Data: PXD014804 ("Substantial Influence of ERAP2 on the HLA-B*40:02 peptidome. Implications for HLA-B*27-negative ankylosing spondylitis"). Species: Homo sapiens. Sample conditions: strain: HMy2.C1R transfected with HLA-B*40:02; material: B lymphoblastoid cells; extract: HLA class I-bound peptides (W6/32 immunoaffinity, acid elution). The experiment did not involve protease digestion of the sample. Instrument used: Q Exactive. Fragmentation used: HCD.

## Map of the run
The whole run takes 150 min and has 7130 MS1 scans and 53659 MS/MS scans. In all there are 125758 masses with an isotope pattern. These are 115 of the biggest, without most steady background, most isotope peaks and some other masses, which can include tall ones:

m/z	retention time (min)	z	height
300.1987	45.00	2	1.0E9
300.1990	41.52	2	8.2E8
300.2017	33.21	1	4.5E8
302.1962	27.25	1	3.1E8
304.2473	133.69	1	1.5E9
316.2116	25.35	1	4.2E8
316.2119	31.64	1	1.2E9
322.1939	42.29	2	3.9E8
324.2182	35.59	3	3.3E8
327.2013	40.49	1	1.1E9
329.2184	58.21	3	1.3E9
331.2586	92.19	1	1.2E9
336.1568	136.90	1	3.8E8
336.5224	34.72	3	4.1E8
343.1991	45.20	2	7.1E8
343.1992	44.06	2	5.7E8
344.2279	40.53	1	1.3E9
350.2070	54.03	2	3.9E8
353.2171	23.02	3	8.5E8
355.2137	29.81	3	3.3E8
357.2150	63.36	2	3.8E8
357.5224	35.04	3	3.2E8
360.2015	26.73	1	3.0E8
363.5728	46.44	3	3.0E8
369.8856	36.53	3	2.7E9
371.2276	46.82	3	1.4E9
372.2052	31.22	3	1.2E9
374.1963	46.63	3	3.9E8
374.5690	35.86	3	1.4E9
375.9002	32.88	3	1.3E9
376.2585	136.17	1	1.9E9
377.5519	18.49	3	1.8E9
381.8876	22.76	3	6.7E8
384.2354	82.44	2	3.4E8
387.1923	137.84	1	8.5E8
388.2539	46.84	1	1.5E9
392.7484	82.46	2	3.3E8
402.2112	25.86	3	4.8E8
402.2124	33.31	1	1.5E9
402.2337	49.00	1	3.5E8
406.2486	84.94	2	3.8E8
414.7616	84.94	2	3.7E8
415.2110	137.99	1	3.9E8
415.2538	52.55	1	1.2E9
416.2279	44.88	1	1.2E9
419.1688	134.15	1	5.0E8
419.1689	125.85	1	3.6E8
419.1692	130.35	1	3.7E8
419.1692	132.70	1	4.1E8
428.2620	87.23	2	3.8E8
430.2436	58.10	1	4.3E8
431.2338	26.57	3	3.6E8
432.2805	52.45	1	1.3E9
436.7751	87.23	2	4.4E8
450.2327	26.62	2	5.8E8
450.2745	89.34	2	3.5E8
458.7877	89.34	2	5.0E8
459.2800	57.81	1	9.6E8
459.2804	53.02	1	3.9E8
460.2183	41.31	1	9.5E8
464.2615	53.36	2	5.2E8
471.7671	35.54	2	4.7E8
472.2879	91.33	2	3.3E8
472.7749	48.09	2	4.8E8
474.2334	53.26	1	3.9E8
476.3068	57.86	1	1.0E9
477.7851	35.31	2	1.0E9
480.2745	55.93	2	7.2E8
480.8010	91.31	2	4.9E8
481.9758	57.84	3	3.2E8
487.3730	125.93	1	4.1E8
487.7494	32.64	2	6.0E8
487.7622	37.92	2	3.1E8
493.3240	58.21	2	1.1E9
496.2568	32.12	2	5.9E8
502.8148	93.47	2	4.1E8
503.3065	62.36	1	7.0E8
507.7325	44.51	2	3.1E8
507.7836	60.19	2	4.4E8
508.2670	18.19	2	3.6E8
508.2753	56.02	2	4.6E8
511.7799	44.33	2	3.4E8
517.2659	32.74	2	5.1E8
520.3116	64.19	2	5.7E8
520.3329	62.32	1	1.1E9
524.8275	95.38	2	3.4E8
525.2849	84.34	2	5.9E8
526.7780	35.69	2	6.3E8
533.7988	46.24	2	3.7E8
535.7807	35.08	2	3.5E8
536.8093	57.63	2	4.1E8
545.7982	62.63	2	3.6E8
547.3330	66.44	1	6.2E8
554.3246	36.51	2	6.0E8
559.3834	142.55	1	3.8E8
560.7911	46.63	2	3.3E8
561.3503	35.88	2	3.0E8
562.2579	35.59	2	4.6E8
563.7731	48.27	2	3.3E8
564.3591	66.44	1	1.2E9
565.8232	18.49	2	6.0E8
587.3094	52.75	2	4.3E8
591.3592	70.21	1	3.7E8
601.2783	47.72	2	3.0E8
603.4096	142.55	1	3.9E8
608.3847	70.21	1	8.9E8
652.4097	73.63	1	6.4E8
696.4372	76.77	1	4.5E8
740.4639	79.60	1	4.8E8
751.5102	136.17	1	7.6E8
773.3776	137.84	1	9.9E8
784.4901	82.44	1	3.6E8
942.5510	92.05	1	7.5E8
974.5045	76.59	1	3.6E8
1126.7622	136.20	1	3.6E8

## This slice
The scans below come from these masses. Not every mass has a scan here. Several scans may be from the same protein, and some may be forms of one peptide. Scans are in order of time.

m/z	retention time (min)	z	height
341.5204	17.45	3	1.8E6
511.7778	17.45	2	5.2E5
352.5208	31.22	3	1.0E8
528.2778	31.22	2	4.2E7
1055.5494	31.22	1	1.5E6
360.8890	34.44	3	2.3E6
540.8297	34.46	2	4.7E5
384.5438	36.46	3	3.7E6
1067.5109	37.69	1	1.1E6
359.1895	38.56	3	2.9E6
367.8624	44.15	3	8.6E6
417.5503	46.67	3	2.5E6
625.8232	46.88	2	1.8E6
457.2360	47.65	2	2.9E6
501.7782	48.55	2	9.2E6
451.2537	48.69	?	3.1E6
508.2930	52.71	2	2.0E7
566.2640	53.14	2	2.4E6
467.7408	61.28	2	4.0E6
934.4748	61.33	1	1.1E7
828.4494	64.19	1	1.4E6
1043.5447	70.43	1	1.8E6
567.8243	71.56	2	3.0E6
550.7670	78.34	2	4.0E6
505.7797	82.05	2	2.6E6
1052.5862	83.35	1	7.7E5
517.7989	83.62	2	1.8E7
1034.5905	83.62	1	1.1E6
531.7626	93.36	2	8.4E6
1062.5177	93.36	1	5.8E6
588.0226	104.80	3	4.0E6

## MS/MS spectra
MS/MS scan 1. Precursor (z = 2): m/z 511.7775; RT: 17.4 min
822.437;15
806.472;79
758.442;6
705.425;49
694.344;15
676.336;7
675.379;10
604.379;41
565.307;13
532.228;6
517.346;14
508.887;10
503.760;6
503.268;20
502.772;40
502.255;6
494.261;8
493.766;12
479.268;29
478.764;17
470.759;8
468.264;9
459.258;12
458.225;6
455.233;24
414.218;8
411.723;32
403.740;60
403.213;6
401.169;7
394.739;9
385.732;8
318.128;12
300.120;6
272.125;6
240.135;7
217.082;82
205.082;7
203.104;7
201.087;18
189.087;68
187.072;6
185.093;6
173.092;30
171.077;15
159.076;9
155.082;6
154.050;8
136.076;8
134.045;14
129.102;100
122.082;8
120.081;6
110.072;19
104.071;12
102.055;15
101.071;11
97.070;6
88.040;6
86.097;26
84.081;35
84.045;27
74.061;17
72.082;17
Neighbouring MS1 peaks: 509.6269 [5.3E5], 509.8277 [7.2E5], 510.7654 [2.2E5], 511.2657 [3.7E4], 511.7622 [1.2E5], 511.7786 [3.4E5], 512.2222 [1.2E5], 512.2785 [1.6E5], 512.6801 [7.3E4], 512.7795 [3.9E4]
Peptide: SETTSTRKI (secure)
Source protein: E3 ubiquitin/ISG15 ligase TRIM25 (TRIM25, Q14258)
Identified fragments: {"74.061": "immonium T", "84.045": "immonium E-H2O", "84.081": "immonium K-NH3", "86.097": "immonium L/I", "102.055": "immonium E", "185.093": "int TT-H2O", "189.087": "a2", "203.104": "int TT", "217.082": "b2", "300.120": "b3-H2O", "318.128": "b3", "394.739": "y7-H2O++", "401.169": "b4-H2O", "403.740": "y7++", "459.258": "y8-H2O++", "468.264": "y8++", "502.772": "precursor-H2O++", "503.268": "precursor-NH3++", "517.346": "y4", "604.379": "y5", "705.425": "y6", "806.472": "y7"}

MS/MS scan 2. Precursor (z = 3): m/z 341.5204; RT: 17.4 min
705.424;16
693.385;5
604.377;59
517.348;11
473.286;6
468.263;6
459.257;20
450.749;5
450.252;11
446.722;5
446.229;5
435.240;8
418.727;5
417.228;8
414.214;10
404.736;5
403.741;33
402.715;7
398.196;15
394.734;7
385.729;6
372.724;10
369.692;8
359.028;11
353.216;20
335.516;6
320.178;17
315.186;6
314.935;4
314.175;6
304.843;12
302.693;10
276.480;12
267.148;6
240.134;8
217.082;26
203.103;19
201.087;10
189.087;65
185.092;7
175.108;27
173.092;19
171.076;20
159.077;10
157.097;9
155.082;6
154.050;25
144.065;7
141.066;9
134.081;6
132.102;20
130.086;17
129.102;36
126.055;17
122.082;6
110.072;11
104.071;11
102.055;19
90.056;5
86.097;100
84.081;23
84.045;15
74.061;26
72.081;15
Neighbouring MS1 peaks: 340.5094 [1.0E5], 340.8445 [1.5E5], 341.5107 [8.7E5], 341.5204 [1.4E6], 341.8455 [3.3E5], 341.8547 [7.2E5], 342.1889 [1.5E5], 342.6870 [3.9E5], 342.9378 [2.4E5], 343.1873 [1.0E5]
Same neutral mass as scan 1, at another charge and at about the same time. The peaks in common include that scan's b2, y4, y5, y6, y7++ and y8++.
Peptide: SETTSTRKI (secure)
Source protein: E3 ubiquitin/ISG15 ligase TRIM25 (TRIM25, Q14258)
Identified fragments: {"74.061": "immonium T", "84.045": "immonium E-H2O", "84.081": "immonium K-NH3", "86.097": "immonium L/I", "102.055": "immonium E", "132.102": "y1", "175.108": "int TT-CO", "185.092": "int TT-H2O", "189.087": "a2", "203.103": "int TT", "217.082": "b2", "302.693": "y5++", "335.516": "precursor-H2O+++", "353.216": "y6++", "394.734": "y7-H2O++", "403.741": "y7++", "446.229": "b8++", "459.257": "y8-H2O++", "468.263": "y8++", "473.286": "int STRK", "517.348": "y4", "604.377": "y5", "705.424": "y6"}

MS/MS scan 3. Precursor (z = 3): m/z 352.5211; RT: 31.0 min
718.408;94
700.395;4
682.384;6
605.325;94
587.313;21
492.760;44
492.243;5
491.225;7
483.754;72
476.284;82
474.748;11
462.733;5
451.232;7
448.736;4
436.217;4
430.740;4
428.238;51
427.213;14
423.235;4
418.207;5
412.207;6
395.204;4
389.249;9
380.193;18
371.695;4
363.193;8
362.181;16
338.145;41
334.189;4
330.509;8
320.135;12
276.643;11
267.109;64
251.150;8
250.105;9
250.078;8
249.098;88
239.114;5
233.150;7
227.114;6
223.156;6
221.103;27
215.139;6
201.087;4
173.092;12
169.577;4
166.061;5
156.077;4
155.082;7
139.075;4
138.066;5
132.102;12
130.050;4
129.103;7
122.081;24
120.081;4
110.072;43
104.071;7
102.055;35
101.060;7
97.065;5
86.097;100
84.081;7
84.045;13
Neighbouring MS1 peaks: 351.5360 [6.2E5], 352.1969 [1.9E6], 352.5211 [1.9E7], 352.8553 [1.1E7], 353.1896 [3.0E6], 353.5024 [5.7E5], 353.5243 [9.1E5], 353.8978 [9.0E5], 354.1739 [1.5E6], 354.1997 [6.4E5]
Peptide: AEHIESRTL (secure)
Source protein: Perilipin-2 (PLIN2, Q99541)
Identified fragments: {"84.045": "immonium E-H2O", "86.097": "immonium L/I", "102.055": "immonium E", "110.072": "immonium H", "132.102": "y1", "169.577": "b3++", "173.092": "a2", "201.087": "b2", "215.139": "y2-H2O", "223.156": "int HI-CO", "233.150": "y2", "239.114": "int EH-CO", "249.098": "int EH-H2O", "251.150": "int HI", "267.109": "int EH", "320.135": "b3-H2O", "338.145": "b3", "362.181": "int EHI-H2O", "380.193": "int EHI", "389.249": "y3", "412.207": "b7++", "423.235": "a4", "428.238": "y7++", "451.232": "b4", "462.733": "b8++", "476.284": "y4", "483.754": "y8-H2O++", "492.760": "y8++", "587.313": "y5-H2O", "605.325": "y5", "700.395": "y6-H2O", "718.408": "y6"}

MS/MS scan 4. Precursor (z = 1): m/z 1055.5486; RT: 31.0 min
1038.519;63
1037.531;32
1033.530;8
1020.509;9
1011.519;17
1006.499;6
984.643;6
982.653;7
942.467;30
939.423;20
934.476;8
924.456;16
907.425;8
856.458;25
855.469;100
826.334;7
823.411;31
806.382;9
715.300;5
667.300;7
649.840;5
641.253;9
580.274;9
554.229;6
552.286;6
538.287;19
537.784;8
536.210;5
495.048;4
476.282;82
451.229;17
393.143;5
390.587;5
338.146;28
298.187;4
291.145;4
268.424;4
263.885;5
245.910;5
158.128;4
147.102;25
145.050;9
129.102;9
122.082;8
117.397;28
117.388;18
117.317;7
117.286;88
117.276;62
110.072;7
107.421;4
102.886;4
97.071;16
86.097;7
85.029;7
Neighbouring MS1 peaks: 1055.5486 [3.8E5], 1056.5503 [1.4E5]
Same neutral mass as scan 3, at another charge and at about the same time. Shared peaks include that scan's b3, b4 and y4.
Peptide: AEHIESRTL (secure)
Source protein: Perilipin-2 (PLIN2, Q99541)
Identified fragments: {"86.097": "immonium L/I", "110.072": "immonium H", "338.146": "b3", "451.229": "b4", "476.282": "y4", "580.274": "b5", "667.300": "b6", "806.382": "b7-NH3", "823.411": "b7", "855.469": "y7", "907.425": "b8-NH3", "924.456": "b8", "1037.531": "precursor-H2O", "1038.519": "precursor-NH3"}

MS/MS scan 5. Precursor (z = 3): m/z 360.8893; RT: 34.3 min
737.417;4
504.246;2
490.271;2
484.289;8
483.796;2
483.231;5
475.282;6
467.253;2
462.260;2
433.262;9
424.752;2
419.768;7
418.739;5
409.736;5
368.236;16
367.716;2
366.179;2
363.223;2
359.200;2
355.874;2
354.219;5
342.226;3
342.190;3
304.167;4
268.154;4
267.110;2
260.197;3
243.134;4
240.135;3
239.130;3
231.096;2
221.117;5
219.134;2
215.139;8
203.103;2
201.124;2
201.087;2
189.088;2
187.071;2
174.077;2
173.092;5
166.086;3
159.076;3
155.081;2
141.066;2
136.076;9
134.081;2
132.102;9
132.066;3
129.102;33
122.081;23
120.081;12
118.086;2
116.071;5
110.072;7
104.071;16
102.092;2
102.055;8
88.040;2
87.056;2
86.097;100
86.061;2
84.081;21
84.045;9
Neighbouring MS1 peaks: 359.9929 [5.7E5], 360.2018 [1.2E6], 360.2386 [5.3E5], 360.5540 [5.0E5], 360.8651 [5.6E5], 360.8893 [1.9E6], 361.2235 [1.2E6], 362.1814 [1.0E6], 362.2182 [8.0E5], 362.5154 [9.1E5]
Peptide: LEATLRHKL (probable)
Source protein: E3 ubiquitin/ISG15 ligase TRIM25 (TRIM25, Q14258)
Identified fragments: {"84.045": "immonium E-H2O", "84.081": "immonium K-NH3", "86.097": "immonium L/I", "102.055": "immonium E", "110.072": "immonium H", "132.102": "y1", "215.139": "a2", "243.134": "b2", "260.197": "y2", "419.768": "y7++", "475.282": "b8++", "484.289": "y8++"}

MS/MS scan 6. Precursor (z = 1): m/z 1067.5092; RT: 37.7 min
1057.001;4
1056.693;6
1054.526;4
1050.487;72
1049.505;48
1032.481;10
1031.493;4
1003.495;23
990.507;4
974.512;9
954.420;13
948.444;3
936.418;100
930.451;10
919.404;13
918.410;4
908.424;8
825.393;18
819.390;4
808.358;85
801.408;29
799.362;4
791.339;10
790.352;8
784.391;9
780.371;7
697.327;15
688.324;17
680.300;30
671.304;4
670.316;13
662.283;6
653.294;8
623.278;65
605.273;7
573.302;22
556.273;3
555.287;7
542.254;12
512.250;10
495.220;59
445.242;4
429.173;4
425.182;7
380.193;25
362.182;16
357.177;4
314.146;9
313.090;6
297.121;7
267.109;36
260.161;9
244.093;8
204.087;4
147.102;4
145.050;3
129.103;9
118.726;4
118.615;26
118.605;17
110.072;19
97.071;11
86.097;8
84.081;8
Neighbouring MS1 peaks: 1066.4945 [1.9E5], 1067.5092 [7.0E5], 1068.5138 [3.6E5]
Peptide: HELDQGQQL (secure)
Source protein: Transcription elongation factor SPT6 (SUPT6H, Q7KZ85)
Identified fragments: {"86.097": "immonium L/I", "110.072": "immonium H", "244.093": "int DQ", "260.161": "y2", "267.109": "b2", "314.146": "int QGQ", "357.177": "int LDQ", "380.193": "b3", "429.173": "int DQGQ", "445.242": "y4", "495.220": "b4", "556.273": "y5-NH3", "573.302": "y5", "605.273": "b5-H2O", "623.278": "b5", "662.283": "b6-H2O", "670.316": "y6-H2O", "671.304": "y6-NH3", "680.300": "b6", "688.324": "y6", "784.391": "y7-NH3", "790.352": "b7-H2O", "791.339": "b7-NH3", "801.408": "y7", "808.358": "b7", "908.424": "a8", "918.410": "b8-H2O", "930.451": "y8", "936.418": "b8", "1049.505": "precursor-H2O", "1050.487": "precursor-NH3"}

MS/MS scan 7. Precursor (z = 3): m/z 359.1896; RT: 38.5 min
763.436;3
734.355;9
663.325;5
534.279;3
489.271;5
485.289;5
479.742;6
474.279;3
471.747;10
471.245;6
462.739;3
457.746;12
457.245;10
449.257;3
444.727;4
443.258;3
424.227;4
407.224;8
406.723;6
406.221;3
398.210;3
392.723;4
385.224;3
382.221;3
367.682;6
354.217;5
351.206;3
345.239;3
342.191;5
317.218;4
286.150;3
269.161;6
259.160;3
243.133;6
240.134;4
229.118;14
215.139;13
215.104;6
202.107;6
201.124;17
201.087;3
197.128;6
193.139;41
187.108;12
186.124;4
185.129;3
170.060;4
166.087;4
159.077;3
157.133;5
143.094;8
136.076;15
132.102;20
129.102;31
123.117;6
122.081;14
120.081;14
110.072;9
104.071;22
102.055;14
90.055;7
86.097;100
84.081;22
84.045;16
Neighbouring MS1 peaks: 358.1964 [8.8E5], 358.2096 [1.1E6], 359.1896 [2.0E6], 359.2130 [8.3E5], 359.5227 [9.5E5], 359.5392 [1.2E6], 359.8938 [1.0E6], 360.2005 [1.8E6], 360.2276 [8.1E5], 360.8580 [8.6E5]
Peptide: VELAEQHHL (secure)
Source protein: Zinc finger protein ZFAT (ZFAT, Q9P243)
Identified fragments: {"84.045": "immonium E-H2O", "86.097": "immonium L/I", "102.055": "immonium E", "110.072": "immonium H", "132.102": "y1", "201.124": "a2", "229.118": "b2", "269.161": "y2", "367.682": "y6++", "406.221": "y3", "424.227": "y7++", "479.742": "y8-H2O++", "534.279": "y4", "663.325": "y5", "734.355": "y6"}

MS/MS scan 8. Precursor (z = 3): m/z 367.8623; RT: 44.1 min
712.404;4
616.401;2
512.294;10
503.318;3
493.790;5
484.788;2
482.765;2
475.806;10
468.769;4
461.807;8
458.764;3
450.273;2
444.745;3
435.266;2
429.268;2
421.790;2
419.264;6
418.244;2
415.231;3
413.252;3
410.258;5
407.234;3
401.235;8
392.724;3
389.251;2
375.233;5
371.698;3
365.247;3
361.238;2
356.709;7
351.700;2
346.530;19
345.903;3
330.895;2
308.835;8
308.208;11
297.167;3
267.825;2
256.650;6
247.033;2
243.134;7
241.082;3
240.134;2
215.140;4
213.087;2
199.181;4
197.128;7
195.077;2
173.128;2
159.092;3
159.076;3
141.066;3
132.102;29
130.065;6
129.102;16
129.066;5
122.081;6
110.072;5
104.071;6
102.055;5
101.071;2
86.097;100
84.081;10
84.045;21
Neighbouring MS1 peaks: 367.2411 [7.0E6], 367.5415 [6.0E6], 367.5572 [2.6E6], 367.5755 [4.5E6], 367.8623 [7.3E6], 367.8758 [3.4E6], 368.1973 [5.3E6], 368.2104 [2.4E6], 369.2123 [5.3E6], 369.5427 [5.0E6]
Peptide: M(+15.99)EISIHRSL (secure)
Source protein: Serine/threonine-protein kinase PLK1 (PLK1, P53350)
Identified fragments: {"84.045": "immonium E-H2O", "86.097": "immonium L/I", "102.055": "immonium E", "110.072": "immonium H", "132.102": "y1", "213.087": "b2-CH4SO", "256.650": "y4++", "346.530": "precursor-CH4SO+++", "356.709": "y6++", "375.233": "y3", "413.252": "y7++", "468.769": "y8-H2O++", "512.294": "y4", "712.404": "y6"}

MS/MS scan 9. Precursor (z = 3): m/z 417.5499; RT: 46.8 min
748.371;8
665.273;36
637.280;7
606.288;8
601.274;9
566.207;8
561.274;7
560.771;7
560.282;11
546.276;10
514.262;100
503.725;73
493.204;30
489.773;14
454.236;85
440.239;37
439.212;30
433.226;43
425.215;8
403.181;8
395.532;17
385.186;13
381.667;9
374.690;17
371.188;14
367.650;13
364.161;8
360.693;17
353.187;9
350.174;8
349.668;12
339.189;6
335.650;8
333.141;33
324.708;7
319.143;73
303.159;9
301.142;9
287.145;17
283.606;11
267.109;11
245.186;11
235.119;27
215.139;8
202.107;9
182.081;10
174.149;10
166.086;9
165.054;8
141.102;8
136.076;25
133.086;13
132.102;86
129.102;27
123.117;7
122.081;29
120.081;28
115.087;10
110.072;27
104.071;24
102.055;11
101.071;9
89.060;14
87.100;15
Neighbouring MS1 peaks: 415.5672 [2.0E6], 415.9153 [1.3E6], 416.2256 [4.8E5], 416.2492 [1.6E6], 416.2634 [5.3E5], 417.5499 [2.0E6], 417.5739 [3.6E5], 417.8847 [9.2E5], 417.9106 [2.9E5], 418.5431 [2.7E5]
Peptide: LERDPHEEIL (secure)
Source protein: Centrin-3 (CETN3, O15182)
Identified fragments: {"102.055": "immonium E", "110.072": "immonium H", "132.102": "y1", "215.139": "a2", "245.186": "y2", "364.161": "int PHE", "374.690": "b6++", "439.212": "b7++", "493.204": "int PHEE", "514.262": "b4", "560.771": "y9-NH3++", "561.274": "y9-NH3++ 13C", "606.288": "int PHEEI", "748.371": "b6"}

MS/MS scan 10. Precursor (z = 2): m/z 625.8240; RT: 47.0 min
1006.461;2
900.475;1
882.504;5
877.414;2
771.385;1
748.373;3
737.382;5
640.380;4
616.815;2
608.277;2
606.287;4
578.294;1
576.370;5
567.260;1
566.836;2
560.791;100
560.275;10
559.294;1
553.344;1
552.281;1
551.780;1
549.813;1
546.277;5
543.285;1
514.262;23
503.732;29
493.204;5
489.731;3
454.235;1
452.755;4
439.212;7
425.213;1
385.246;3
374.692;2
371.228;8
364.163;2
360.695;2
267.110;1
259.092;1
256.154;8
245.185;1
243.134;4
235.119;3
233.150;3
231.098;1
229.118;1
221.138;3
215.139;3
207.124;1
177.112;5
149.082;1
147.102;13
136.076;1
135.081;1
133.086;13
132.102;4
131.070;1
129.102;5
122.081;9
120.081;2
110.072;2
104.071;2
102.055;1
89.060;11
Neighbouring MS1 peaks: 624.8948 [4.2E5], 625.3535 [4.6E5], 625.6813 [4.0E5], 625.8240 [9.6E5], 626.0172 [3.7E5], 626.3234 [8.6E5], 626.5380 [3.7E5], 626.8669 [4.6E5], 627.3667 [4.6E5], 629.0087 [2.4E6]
Same neutral mass as scan 9, in a different charge state and at about the same time. The peaks in common include scan 9's b4, b6, b6++, b7++, y1 and y2.
Peptide: LERDPHEEIL (secure)
Source protein: Centrin-3 (CETN3, O15182)
Identified fragments: {"102.055": "immonium E", "110.072": "immonium H", "132.102": "y1", "215.139": "a2", "243.134": "b2", "245.185": "y2", "364.163": "int PHE", "374.692": "b6++", "439.212": "b7++", "493.204": "int PHEE", "503.732": "b8++", "514.262": "b4", "560.275": "b9++", "606.287": "int PHEEI", "616.815": "precursor-H2O++", "737.382": "y6", "748.373": "b6", "877.414": "b7", "1006.461": "b8"}

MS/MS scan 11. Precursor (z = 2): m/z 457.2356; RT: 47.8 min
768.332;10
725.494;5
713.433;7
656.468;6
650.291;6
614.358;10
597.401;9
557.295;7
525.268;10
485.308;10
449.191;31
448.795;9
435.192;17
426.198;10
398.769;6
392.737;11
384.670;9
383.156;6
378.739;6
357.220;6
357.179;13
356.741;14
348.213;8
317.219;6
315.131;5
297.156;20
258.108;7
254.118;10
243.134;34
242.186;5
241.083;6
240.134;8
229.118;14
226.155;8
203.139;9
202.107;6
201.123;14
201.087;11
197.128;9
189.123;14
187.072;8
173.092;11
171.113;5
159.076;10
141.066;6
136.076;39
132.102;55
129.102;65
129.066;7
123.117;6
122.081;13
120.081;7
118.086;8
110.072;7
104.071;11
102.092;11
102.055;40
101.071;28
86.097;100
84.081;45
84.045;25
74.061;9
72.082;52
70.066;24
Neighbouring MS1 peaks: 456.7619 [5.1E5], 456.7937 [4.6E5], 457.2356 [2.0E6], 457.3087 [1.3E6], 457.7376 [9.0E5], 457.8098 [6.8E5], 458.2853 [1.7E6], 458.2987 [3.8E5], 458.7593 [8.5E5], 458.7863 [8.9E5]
Peptide: VEQPAQEL (probable)
Source protein: Zinc finger protein ZFAT (ZFAT, Q9P243)
Identified fragments: {"70.066": "immonium P", "72.082": "immonium V", "84.045": "immonium E-H2O", "86.097": "immonium L/I", "101.071": "immonium Q", "102.055": "immonium E", "132.102": "y1", "201.123": "a2", "229.118": "b2", "243.134": "y2-H2O", "297.156": "int QPA", "357.179": "b3", "426.198": "int EQPA", "525.268": "b5", "557.295": "y5"}
Probably mixed in: KEILLKAV, charge 2, m/z 457.31; its peaks: y1 118.086, y2 189.123, y3 317.219, b5 597.401, y6 656.468, b6 725.494

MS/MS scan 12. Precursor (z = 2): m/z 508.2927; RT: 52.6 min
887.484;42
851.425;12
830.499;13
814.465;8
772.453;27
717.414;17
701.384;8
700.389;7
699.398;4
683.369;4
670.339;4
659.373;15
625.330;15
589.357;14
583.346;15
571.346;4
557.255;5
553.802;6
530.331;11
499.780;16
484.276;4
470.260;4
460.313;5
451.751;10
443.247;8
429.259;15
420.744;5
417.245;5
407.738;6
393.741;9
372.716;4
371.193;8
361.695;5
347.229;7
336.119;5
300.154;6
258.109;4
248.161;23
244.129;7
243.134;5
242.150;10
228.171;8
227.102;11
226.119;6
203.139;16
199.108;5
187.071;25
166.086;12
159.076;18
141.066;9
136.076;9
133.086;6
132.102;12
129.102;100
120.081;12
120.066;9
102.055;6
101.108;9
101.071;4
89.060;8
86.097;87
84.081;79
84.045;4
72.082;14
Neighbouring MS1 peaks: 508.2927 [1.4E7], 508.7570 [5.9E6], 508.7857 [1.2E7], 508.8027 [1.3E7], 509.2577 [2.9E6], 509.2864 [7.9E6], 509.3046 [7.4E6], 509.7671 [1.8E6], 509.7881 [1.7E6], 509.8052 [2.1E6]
Peptide: KDLEIERL (probable)
Source protein: Kinesin-like protein KIF22 (KIF22, Q14807)
Identified fragments: {"84.045": "immonium E-H2O", "84.081": "immonium K-NH3", "86.097": "immonium L/I", "101.108": "a1", "102.055": "immonium E", "132.102": "y1", "226.119": "b2-H2O", "227.102": "b2-NH3", "244.129": "b2", "417.245": "y3", "499.780": "precursor-NH3++", "530.331": "y4", "659.373": "y5", "772.453": "y6", "887.484": "y7"}
Probably mixed in: GEIQEIVKT, charge 2, m/z 508.79; its peaks: y1 120.066, b2 187.071, y2 248.161, b3 300.154, y3 347.229, y4 460.313, b5 557.255, y5 589.357, b6 670.339, y6 717.414, y7 830.499

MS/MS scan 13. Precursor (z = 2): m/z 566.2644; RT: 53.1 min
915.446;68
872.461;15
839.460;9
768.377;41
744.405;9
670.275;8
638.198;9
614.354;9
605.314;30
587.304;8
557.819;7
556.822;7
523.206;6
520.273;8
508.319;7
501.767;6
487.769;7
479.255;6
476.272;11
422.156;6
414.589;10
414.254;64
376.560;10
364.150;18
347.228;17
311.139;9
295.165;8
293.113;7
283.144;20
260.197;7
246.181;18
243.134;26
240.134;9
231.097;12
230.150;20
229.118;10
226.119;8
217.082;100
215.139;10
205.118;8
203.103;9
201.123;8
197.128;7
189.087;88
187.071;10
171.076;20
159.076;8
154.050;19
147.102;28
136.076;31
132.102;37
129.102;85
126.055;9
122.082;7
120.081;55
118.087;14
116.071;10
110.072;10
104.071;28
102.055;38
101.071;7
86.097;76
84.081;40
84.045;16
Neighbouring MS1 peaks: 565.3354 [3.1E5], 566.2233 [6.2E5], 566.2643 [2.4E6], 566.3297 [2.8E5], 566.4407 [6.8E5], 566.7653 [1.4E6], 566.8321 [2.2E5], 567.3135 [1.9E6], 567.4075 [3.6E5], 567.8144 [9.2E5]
Peptide: SEFYEETKV (secure)
Source protein: Probable bifunctional dTTP/UTP pyrophosphatase/methyltransferase protein (ASMTL, O95671)
Identified fragments: {"84.045": "immonium E-H2O", "84.081": "immonium K-NH3", "102.055": "immonium E", "118.087": "y1", "120.081": "immonium F", "136.076": "immonium Y", "189.087": "a2", "217.082": "b2", "246.181": "y2", "347.228": "y3", "364.150": "b3", "422.156": "int YEE", "476.272": "y4", "523.206": "int YEET", "587.304": "y5-H2O", "605.314": "y5", "768.377": "y6", "915.446": "y7"}

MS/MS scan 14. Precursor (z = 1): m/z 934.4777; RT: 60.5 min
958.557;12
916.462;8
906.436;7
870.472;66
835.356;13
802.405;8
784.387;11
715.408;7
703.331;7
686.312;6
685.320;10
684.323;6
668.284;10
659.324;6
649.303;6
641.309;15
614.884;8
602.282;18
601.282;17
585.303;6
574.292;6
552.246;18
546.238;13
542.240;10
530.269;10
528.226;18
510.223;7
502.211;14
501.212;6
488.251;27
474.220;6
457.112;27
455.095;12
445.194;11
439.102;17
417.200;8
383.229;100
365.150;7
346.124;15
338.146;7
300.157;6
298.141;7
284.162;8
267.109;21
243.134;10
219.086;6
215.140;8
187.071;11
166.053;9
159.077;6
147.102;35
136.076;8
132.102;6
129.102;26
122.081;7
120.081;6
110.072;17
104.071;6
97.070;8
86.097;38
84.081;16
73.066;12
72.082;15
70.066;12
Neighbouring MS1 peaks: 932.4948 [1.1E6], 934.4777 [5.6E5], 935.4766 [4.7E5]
Peptide: KEFM(+15.99)PPGL (probable)
Source protein: Serine--tRNA ligase, cytoplasmic (SARS1, P49591)
Identified fragments: {"70.066": "immonium P", "84.081": "immonium K-NH3", "86.097": "immonium L/I", "120.081": "immonium F", "132.102": "y1", "383.229": "y4", "488.251": "b4-CH4SO", "530.269": "y5", "552.246": "b4", "585.303": "b5-CH4SO", "649.303": "b5", "870.472": "precursor-CH4SO", "916.462": "precursor-H2O"}
Probably mixed in: TEDVTISAV, charge 1, m/z 934.47; its peaks: b3 346.124, b4 445.194, b5 546.238, b6 659.324

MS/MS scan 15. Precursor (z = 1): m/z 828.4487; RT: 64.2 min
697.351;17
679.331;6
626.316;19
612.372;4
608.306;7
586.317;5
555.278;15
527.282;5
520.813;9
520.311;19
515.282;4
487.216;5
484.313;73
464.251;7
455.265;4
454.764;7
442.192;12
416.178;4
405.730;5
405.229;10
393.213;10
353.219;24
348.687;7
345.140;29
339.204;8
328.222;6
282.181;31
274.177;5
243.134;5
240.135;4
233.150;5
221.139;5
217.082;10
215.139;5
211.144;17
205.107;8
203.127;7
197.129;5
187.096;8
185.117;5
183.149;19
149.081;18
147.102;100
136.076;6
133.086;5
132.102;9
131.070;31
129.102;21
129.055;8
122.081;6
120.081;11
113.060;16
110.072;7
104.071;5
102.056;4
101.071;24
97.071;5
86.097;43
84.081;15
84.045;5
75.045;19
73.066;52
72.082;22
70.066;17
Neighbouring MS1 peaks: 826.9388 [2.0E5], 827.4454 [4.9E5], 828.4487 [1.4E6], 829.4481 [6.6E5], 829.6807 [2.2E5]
Peptide: SEQPIAAL (secure)
Source protein: Serine--tRNA ligase, cytoplasmic (SARS1, P49591)
Identified fragments: {"70.066": "immonium P", "84.045": "immonium E-H2O", "86.097": "immonium L/I", "101.071": "immonium Q", "102.056": "immonium E", "132.102": "y1", "217.082": "b2", "274.177": "y3", "282.181": "int PIA", "339.204": "int QPI", "345.140": "b3", "353.219": "int PIAA", "442.192": "b4", "484.313": "y5", "527.282": "a5", "555.278": "b5", "608.306": "b6-H2O", "612.372": "y6", "626.316": "b6", "697.351": "b7"}

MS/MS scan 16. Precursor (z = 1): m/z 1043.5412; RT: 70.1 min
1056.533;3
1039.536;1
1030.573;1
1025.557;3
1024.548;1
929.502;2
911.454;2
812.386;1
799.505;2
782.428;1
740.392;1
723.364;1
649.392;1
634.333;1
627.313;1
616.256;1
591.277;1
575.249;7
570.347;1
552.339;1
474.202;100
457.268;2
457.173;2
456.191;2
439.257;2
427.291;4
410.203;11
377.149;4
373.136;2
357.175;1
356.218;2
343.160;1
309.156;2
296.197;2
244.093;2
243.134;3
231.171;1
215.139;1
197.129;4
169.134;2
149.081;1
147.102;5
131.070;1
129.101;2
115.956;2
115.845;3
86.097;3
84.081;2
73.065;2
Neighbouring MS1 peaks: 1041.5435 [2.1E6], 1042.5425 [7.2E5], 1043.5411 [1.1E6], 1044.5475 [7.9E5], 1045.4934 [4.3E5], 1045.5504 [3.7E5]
Peptide: IEILTPPNM(+15.99) (secure)
Source protein: Interleukin-3 receptor subunit alpha (IL3RA, P26951)
Identified fragments: {"86.097": "immonium L/I", "215.139": "a2", "243.134": "b2", "309.156": "int PPN", "356.218": "b3", "377.149": "y3", "410.203": "y4-CH4SO", "456.191": "y4-H2O", "457.173": "y4-NH3", "457.268": "int EILT", "474.202": "y4", "552.339": "b5-H2O", "570.347": "b5", "575.249": "y5", "649.392": "b6-H2O"}

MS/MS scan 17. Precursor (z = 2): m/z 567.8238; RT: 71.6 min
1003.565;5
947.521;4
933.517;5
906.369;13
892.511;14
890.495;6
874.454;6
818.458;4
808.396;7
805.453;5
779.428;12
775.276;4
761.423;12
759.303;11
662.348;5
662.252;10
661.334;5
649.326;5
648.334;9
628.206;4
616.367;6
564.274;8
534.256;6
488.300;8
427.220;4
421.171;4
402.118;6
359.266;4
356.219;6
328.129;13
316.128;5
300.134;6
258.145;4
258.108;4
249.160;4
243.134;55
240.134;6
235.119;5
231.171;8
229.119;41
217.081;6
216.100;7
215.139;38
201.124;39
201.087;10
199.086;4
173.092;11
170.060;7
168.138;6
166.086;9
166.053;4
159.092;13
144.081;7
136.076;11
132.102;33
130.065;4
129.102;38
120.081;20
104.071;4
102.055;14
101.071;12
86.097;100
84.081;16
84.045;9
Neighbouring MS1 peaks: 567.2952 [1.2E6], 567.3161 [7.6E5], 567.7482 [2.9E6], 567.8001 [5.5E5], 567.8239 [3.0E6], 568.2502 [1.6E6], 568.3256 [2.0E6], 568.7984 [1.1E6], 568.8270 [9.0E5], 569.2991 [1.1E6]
Peptide: LEIYQEKVL (secure)
Source protein: Kinesin-like protein KIF22 (KIF22, Q14807)
Identified fragments: {"84.045": "immonium E-H2O", "84.081": "immonium K-NH3", "86.097": "immonium L/I", "101.071": "immonium Q", "102.055": "immonium E", "132.102": "y1", "136.076": "immonium Y", "215.139": "a2", "231.171": "y2", "240.134": "int EK-H2O", "243.134": "b2", "258.108": "int QE", "258.145": "int EK", "356.219": "b3", "359.266": "y3", "421.171": "int YQE", "534.256": "int EIYQ", "616.367": "y5", "761.423": "y6-H2O", "779.428": "y6", "892.511": "y7"}

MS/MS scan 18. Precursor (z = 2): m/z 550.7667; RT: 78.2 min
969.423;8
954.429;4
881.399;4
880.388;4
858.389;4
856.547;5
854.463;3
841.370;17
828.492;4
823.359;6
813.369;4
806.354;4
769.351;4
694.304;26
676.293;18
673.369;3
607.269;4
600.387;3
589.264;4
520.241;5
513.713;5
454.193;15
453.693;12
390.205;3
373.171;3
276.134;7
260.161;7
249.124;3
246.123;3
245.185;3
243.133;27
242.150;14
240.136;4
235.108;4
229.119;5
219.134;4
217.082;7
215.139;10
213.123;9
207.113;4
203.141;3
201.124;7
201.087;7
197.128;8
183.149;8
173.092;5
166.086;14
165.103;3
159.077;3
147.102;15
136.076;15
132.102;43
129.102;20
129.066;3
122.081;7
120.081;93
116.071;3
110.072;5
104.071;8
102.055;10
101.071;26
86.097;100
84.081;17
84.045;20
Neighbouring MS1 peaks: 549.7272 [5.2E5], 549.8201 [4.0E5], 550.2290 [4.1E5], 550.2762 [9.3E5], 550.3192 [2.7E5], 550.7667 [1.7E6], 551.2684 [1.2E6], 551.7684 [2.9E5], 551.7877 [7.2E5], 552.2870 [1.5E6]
Peptide: KEDFSSFQL (secure)
Source protein: Homeobox protein TGIF2 (TGIF2, Q9GZN2)
Identified fragments: {"84.045": "immonium E-H2O", "84.081": "immonium K-NH3", "86.097": "immonium L/I", "101.071": "immonium Q", "102.055": "immonium E", "120.081": "immonium F", "132.102": "y1", "207.113": "int FS-CO", "235.108": "int FS", "240.136": "b2-H2O", "242.150": "y2-H2O", "243.133": "y2-NH3", "260.161": "y2", "276.134": "int FQ", "373.171": "b3", "390.205": "y3-NH3", "520.241": "b4", "589.264": "b5-H2O", "607.269": "b5", "676.293": "b6-H2O", "694.304": "b6", "823.359": "b7-H2O", "841.370": "b7", "954.429": "y8-H2O", "969.423": "b8"}

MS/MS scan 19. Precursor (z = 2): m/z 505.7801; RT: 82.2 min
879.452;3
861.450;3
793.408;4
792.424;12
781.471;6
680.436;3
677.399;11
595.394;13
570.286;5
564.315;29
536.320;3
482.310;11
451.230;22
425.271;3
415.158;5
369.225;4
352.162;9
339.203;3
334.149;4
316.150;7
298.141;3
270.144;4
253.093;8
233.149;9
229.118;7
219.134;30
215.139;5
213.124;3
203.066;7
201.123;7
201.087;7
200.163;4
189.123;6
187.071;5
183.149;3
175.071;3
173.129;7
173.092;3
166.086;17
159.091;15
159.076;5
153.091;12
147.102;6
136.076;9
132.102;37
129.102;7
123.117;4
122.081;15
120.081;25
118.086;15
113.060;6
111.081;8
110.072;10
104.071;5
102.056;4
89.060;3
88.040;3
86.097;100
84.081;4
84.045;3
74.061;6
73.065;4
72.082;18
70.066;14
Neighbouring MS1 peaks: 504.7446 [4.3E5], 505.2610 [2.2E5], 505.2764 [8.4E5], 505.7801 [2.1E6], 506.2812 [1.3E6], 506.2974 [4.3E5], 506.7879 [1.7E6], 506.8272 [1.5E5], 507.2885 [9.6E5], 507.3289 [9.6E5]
Peptide: HDVVILDSL (probable)
Source protein: Protein KTI12 homolog (KTI12, Q96EK9)
Identified fragments: {"72.082": "immonium V", "86.097": "immonium L/I", "88.040": "immonium D", "110.072": "immonium H", "132.102": "y1", "175.071": "int DS-CO", "201.123": "y2-H2O", "203.066": "int DS", "219.134": "y2", "229.118": "int LD", "253.093": "b2", "316.150": "y3-H2O", "334.149": "b3-H2O", "339.203": "b6++", "352.162": "b3", "451.230": "b4", "536.320": "a5", "564.315": "b5", "677.399": "b6", "792.424": "b7", "861.450": "b8-H2O", "879.452": "b8"}

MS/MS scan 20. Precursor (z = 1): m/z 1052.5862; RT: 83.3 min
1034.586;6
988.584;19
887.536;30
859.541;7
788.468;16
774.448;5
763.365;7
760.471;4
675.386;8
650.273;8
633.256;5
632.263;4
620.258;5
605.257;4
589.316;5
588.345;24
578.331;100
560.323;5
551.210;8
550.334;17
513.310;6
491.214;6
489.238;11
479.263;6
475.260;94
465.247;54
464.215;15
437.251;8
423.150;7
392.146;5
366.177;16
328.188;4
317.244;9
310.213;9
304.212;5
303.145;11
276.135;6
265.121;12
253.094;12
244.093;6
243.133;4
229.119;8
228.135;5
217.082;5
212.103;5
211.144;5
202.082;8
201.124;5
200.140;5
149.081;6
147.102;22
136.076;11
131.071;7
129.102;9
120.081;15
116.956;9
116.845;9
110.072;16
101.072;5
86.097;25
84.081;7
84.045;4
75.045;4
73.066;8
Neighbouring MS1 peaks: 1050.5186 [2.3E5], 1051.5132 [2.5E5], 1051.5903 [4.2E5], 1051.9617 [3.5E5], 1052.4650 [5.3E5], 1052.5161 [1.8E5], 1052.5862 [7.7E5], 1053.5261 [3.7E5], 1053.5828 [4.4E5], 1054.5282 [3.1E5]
Peptide: HDLVLPLVM(+15.99) (secure)
Source protein: Proline-, glutamic acid- and leucine-rich protein 1 (PELP1, Q8IZL8)
Identified fragments: {"86.097": "immonium L/I", "110.072": "immonium H", "201.124": "y2-CH4SO", "211.144": "int LP", "229.119": "int DL", "253.094": "b2", "265.121": "y2", "310.213": "int VLP", "328.188": "int DLV", "366.177": "b3", "437.251": "a4", "465.247": "b4", "475.260": "y4", "550.334": "a5", "560.323": "b5-H2O", "578.331": "b5", "588.345": "y5", "675.386": "b6", "760.471": "a7", "788.468": "b7", "859.541": "a8", "887.536": "b8", "988.584": "precursor-CH4SO"}

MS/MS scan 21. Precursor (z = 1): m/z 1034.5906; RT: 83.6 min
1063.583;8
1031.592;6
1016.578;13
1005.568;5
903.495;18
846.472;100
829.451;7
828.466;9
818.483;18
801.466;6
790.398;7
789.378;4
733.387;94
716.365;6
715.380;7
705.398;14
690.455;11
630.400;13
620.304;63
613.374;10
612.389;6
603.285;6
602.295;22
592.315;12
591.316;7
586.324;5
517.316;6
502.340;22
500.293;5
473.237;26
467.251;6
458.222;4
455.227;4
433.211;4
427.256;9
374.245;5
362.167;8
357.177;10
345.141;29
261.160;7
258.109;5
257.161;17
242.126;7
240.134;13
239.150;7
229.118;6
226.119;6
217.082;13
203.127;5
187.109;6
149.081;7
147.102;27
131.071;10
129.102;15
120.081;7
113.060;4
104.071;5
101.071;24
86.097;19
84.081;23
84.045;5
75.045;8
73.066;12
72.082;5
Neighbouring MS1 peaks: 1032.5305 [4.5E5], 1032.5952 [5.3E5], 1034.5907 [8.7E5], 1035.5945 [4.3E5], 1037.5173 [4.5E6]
Peptide: SEQKFLIGL (secure)
Source protein: Cap-specific mRNA (nucleoside-2'-O-)-methyltransferase 1 (CMTR1, Q8N1G2)
Identified fragments: {"84.045": "immonium E-H2O", "84.081": "immonium K-NH3", "86.097": "immonium L/I", "101.071": "immonium Q", "120.081": "immonium F", "217.082": "b2", "257.161": "int QK", "258.109": "int EQ", "261.160": "int FL", "345.141": "b3", "374.245": "int FLI", "455.227": "b4-H2O", "473.237": "b4", "502.340": "int KFLI", "517.316": "int QKFL", "602.295": "b5-H2O", "620.304": "b5", "690.455": "y6", "705.398": "a6", "715.380": "b6-H2O", "716.365": "b6-NH3", "733.387": "b6", "828.466": "b7-H2O", "829.451": "b7-NH3", "846.472": "b7", "903.495": "b8", "1016.578": "precursor-H2O"}

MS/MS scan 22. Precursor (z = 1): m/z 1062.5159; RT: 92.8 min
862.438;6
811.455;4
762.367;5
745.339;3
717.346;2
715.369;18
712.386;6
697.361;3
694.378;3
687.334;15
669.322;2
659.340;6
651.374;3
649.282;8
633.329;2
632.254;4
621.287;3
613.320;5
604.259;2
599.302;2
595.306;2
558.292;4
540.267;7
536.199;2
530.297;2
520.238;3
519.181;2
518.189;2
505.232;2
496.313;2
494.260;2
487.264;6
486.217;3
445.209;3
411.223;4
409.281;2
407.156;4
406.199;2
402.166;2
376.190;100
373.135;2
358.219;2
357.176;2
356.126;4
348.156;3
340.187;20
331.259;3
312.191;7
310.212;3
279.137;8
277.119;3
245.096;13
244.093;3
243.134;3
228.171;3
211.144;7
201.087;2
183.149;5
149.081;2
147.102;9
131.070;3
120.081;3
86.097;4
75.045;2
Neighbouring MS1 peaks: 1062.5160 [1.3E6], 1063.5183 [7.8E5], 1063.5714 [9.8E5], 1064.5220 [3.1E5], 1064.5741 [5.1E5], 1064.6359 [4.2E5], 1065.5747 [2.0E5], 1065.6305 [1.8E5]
Peptide: AEFPLEPM(+15.99)L (secure)
Source protein: ATP-dependent RNA helicase DHX8 (DHX8, Q14562)
Identified fragments: {"86.097": "immonium L/I", "120.081": "immonium F", "183.149": "int PL-CO", "201.087": "b2", "211.144": "int PL", "243.134": "int LE", "245.096": "int PM(+15.99)", "277.119": "int EF", "279.137": "y2", "312.191": "y3-CH4SO", "340.187": "int PLE", "348.156": "b3", "376.190": "y3", "445.209": "b4", "505.232": "y4", "530.297": "a5", "558.292": "b5", "651.374": "y6-CH4SO", "659.340": "a6", "669.322": "b6-H2O", "687.334": "b6", "697.361": "y6-H2O", "715.369": "y6", "862.438": "y7"}

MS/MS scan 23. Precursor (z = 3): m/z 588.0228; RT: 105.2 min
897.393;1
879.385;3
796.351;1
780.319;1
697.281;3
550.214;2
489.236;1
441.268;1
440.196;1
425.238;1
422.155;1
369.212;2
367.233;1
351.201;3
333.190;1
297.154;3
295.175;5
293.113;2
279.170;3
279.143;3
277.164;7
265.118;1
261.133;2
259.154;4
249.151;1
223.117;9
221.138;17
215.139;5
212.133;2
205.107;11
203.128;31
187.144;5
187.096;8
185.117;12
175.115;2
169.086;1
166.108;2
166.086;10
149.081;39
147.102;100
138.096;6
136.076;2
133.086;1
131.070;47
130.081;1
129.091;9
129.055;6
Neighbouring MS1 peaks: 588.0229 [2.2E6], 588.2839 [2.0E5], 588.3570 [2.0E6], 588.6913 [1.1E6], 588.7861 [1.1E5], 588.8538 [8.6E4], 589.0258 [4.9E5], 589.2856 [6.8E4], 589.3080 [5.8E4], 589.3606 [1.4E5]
Peptide: unidentified

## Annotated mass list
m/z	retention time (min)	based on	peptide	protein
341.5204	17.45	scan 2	SETTSTRKI	TRIM25
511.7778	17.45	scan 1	SETTSTRKI	TRIM25
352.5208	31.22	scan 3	AEHIESRTL	PLIN2
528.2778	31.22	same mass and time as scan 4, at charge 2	AEHIESRTL	PLIN2
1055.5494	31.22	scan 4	AEHIESRTL	PLIN2
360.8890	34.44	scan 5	LEATLRHKL	TRIM25
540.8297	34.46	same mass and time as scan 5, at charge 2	LEATLRHKL	TRIM25
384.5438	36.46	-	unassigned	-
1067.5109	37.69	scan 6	HELDQGQQL	SUPT6H
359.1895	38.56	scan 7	VELAEQHHL	ZFAT
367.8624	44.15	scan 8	M(+15.99)EISIHRSL	PLK1
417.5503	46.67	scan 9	LERDPHEEIL	CETN3
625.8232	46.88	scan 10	LERDPHEEIL	CETN3
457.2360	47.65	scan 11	VEQPAQEL	ZFAT
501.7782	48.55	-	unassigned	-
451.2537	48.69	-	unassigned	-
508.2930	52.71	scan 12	KDLEIERL	KIF22
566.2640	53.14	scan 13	SEFYEETKV	ASMTL
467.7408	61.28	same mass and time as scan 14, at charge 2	KEFM(+15.99)PPGL	SARS1
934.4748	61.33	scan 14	KEFM(+15.99)PPGL	SARS1
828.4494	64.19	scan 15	SEQPIAAL	SARS1
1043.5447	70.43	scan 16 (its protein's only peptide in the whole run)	IEILTPPNM(+15.99)	IL3RA (rests on one peptide)
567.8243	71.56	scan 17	LEIYQEKVL	KIF22
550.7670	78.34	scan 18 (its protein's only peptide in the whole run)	KEDFSSFQL	TGIF2 (rests on one peptide)
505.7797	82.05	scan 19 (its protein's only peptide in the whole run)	HDVVILDSL	KTI12 (rests on one peptide)
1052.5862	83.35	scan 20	HDLVLPLVM(+15.99)	PELP1
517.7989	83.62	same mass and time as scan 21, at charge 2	SEQKFLIGL	CMTR1
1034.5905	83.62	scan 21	SEQKFLIGL	CMTR1
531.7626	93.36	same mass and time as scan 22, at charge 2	AEFPLEPM(+15.99)L	DHX8
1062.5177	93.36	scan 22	AEFPLEPM(+15.99)L	DHX8
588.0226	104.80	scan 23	unassigned	-

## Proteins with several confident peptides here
- Scans 1, 2 and 5: 2 peptides of E3 ubiquitin/ISG15 ligase TRIM25 (TRIM25, Q14258). These scans cover residues 198-206 and 255-263 of its 630 residues.
- Scans 7 and 11: 2 peptides of Zinc finger protein ZFAT (ZFAT, Q9P243). These scans cover residues 1187-1195 and 1236-1243 of its 1243 residues.
- Scans 12 and 17: 2 peptides of Kinesin-like protein KIF22 (KIF22, Q14807). These scans cover residues 177-185 and 478-485 of its 665 residues.
- Scans 14 and 15: 2 peptides of Serine--tRNA ligase, cytoplasmic (SARS1, P49591). These scans cover residues 272-279 and 457-464 of its 514 residues.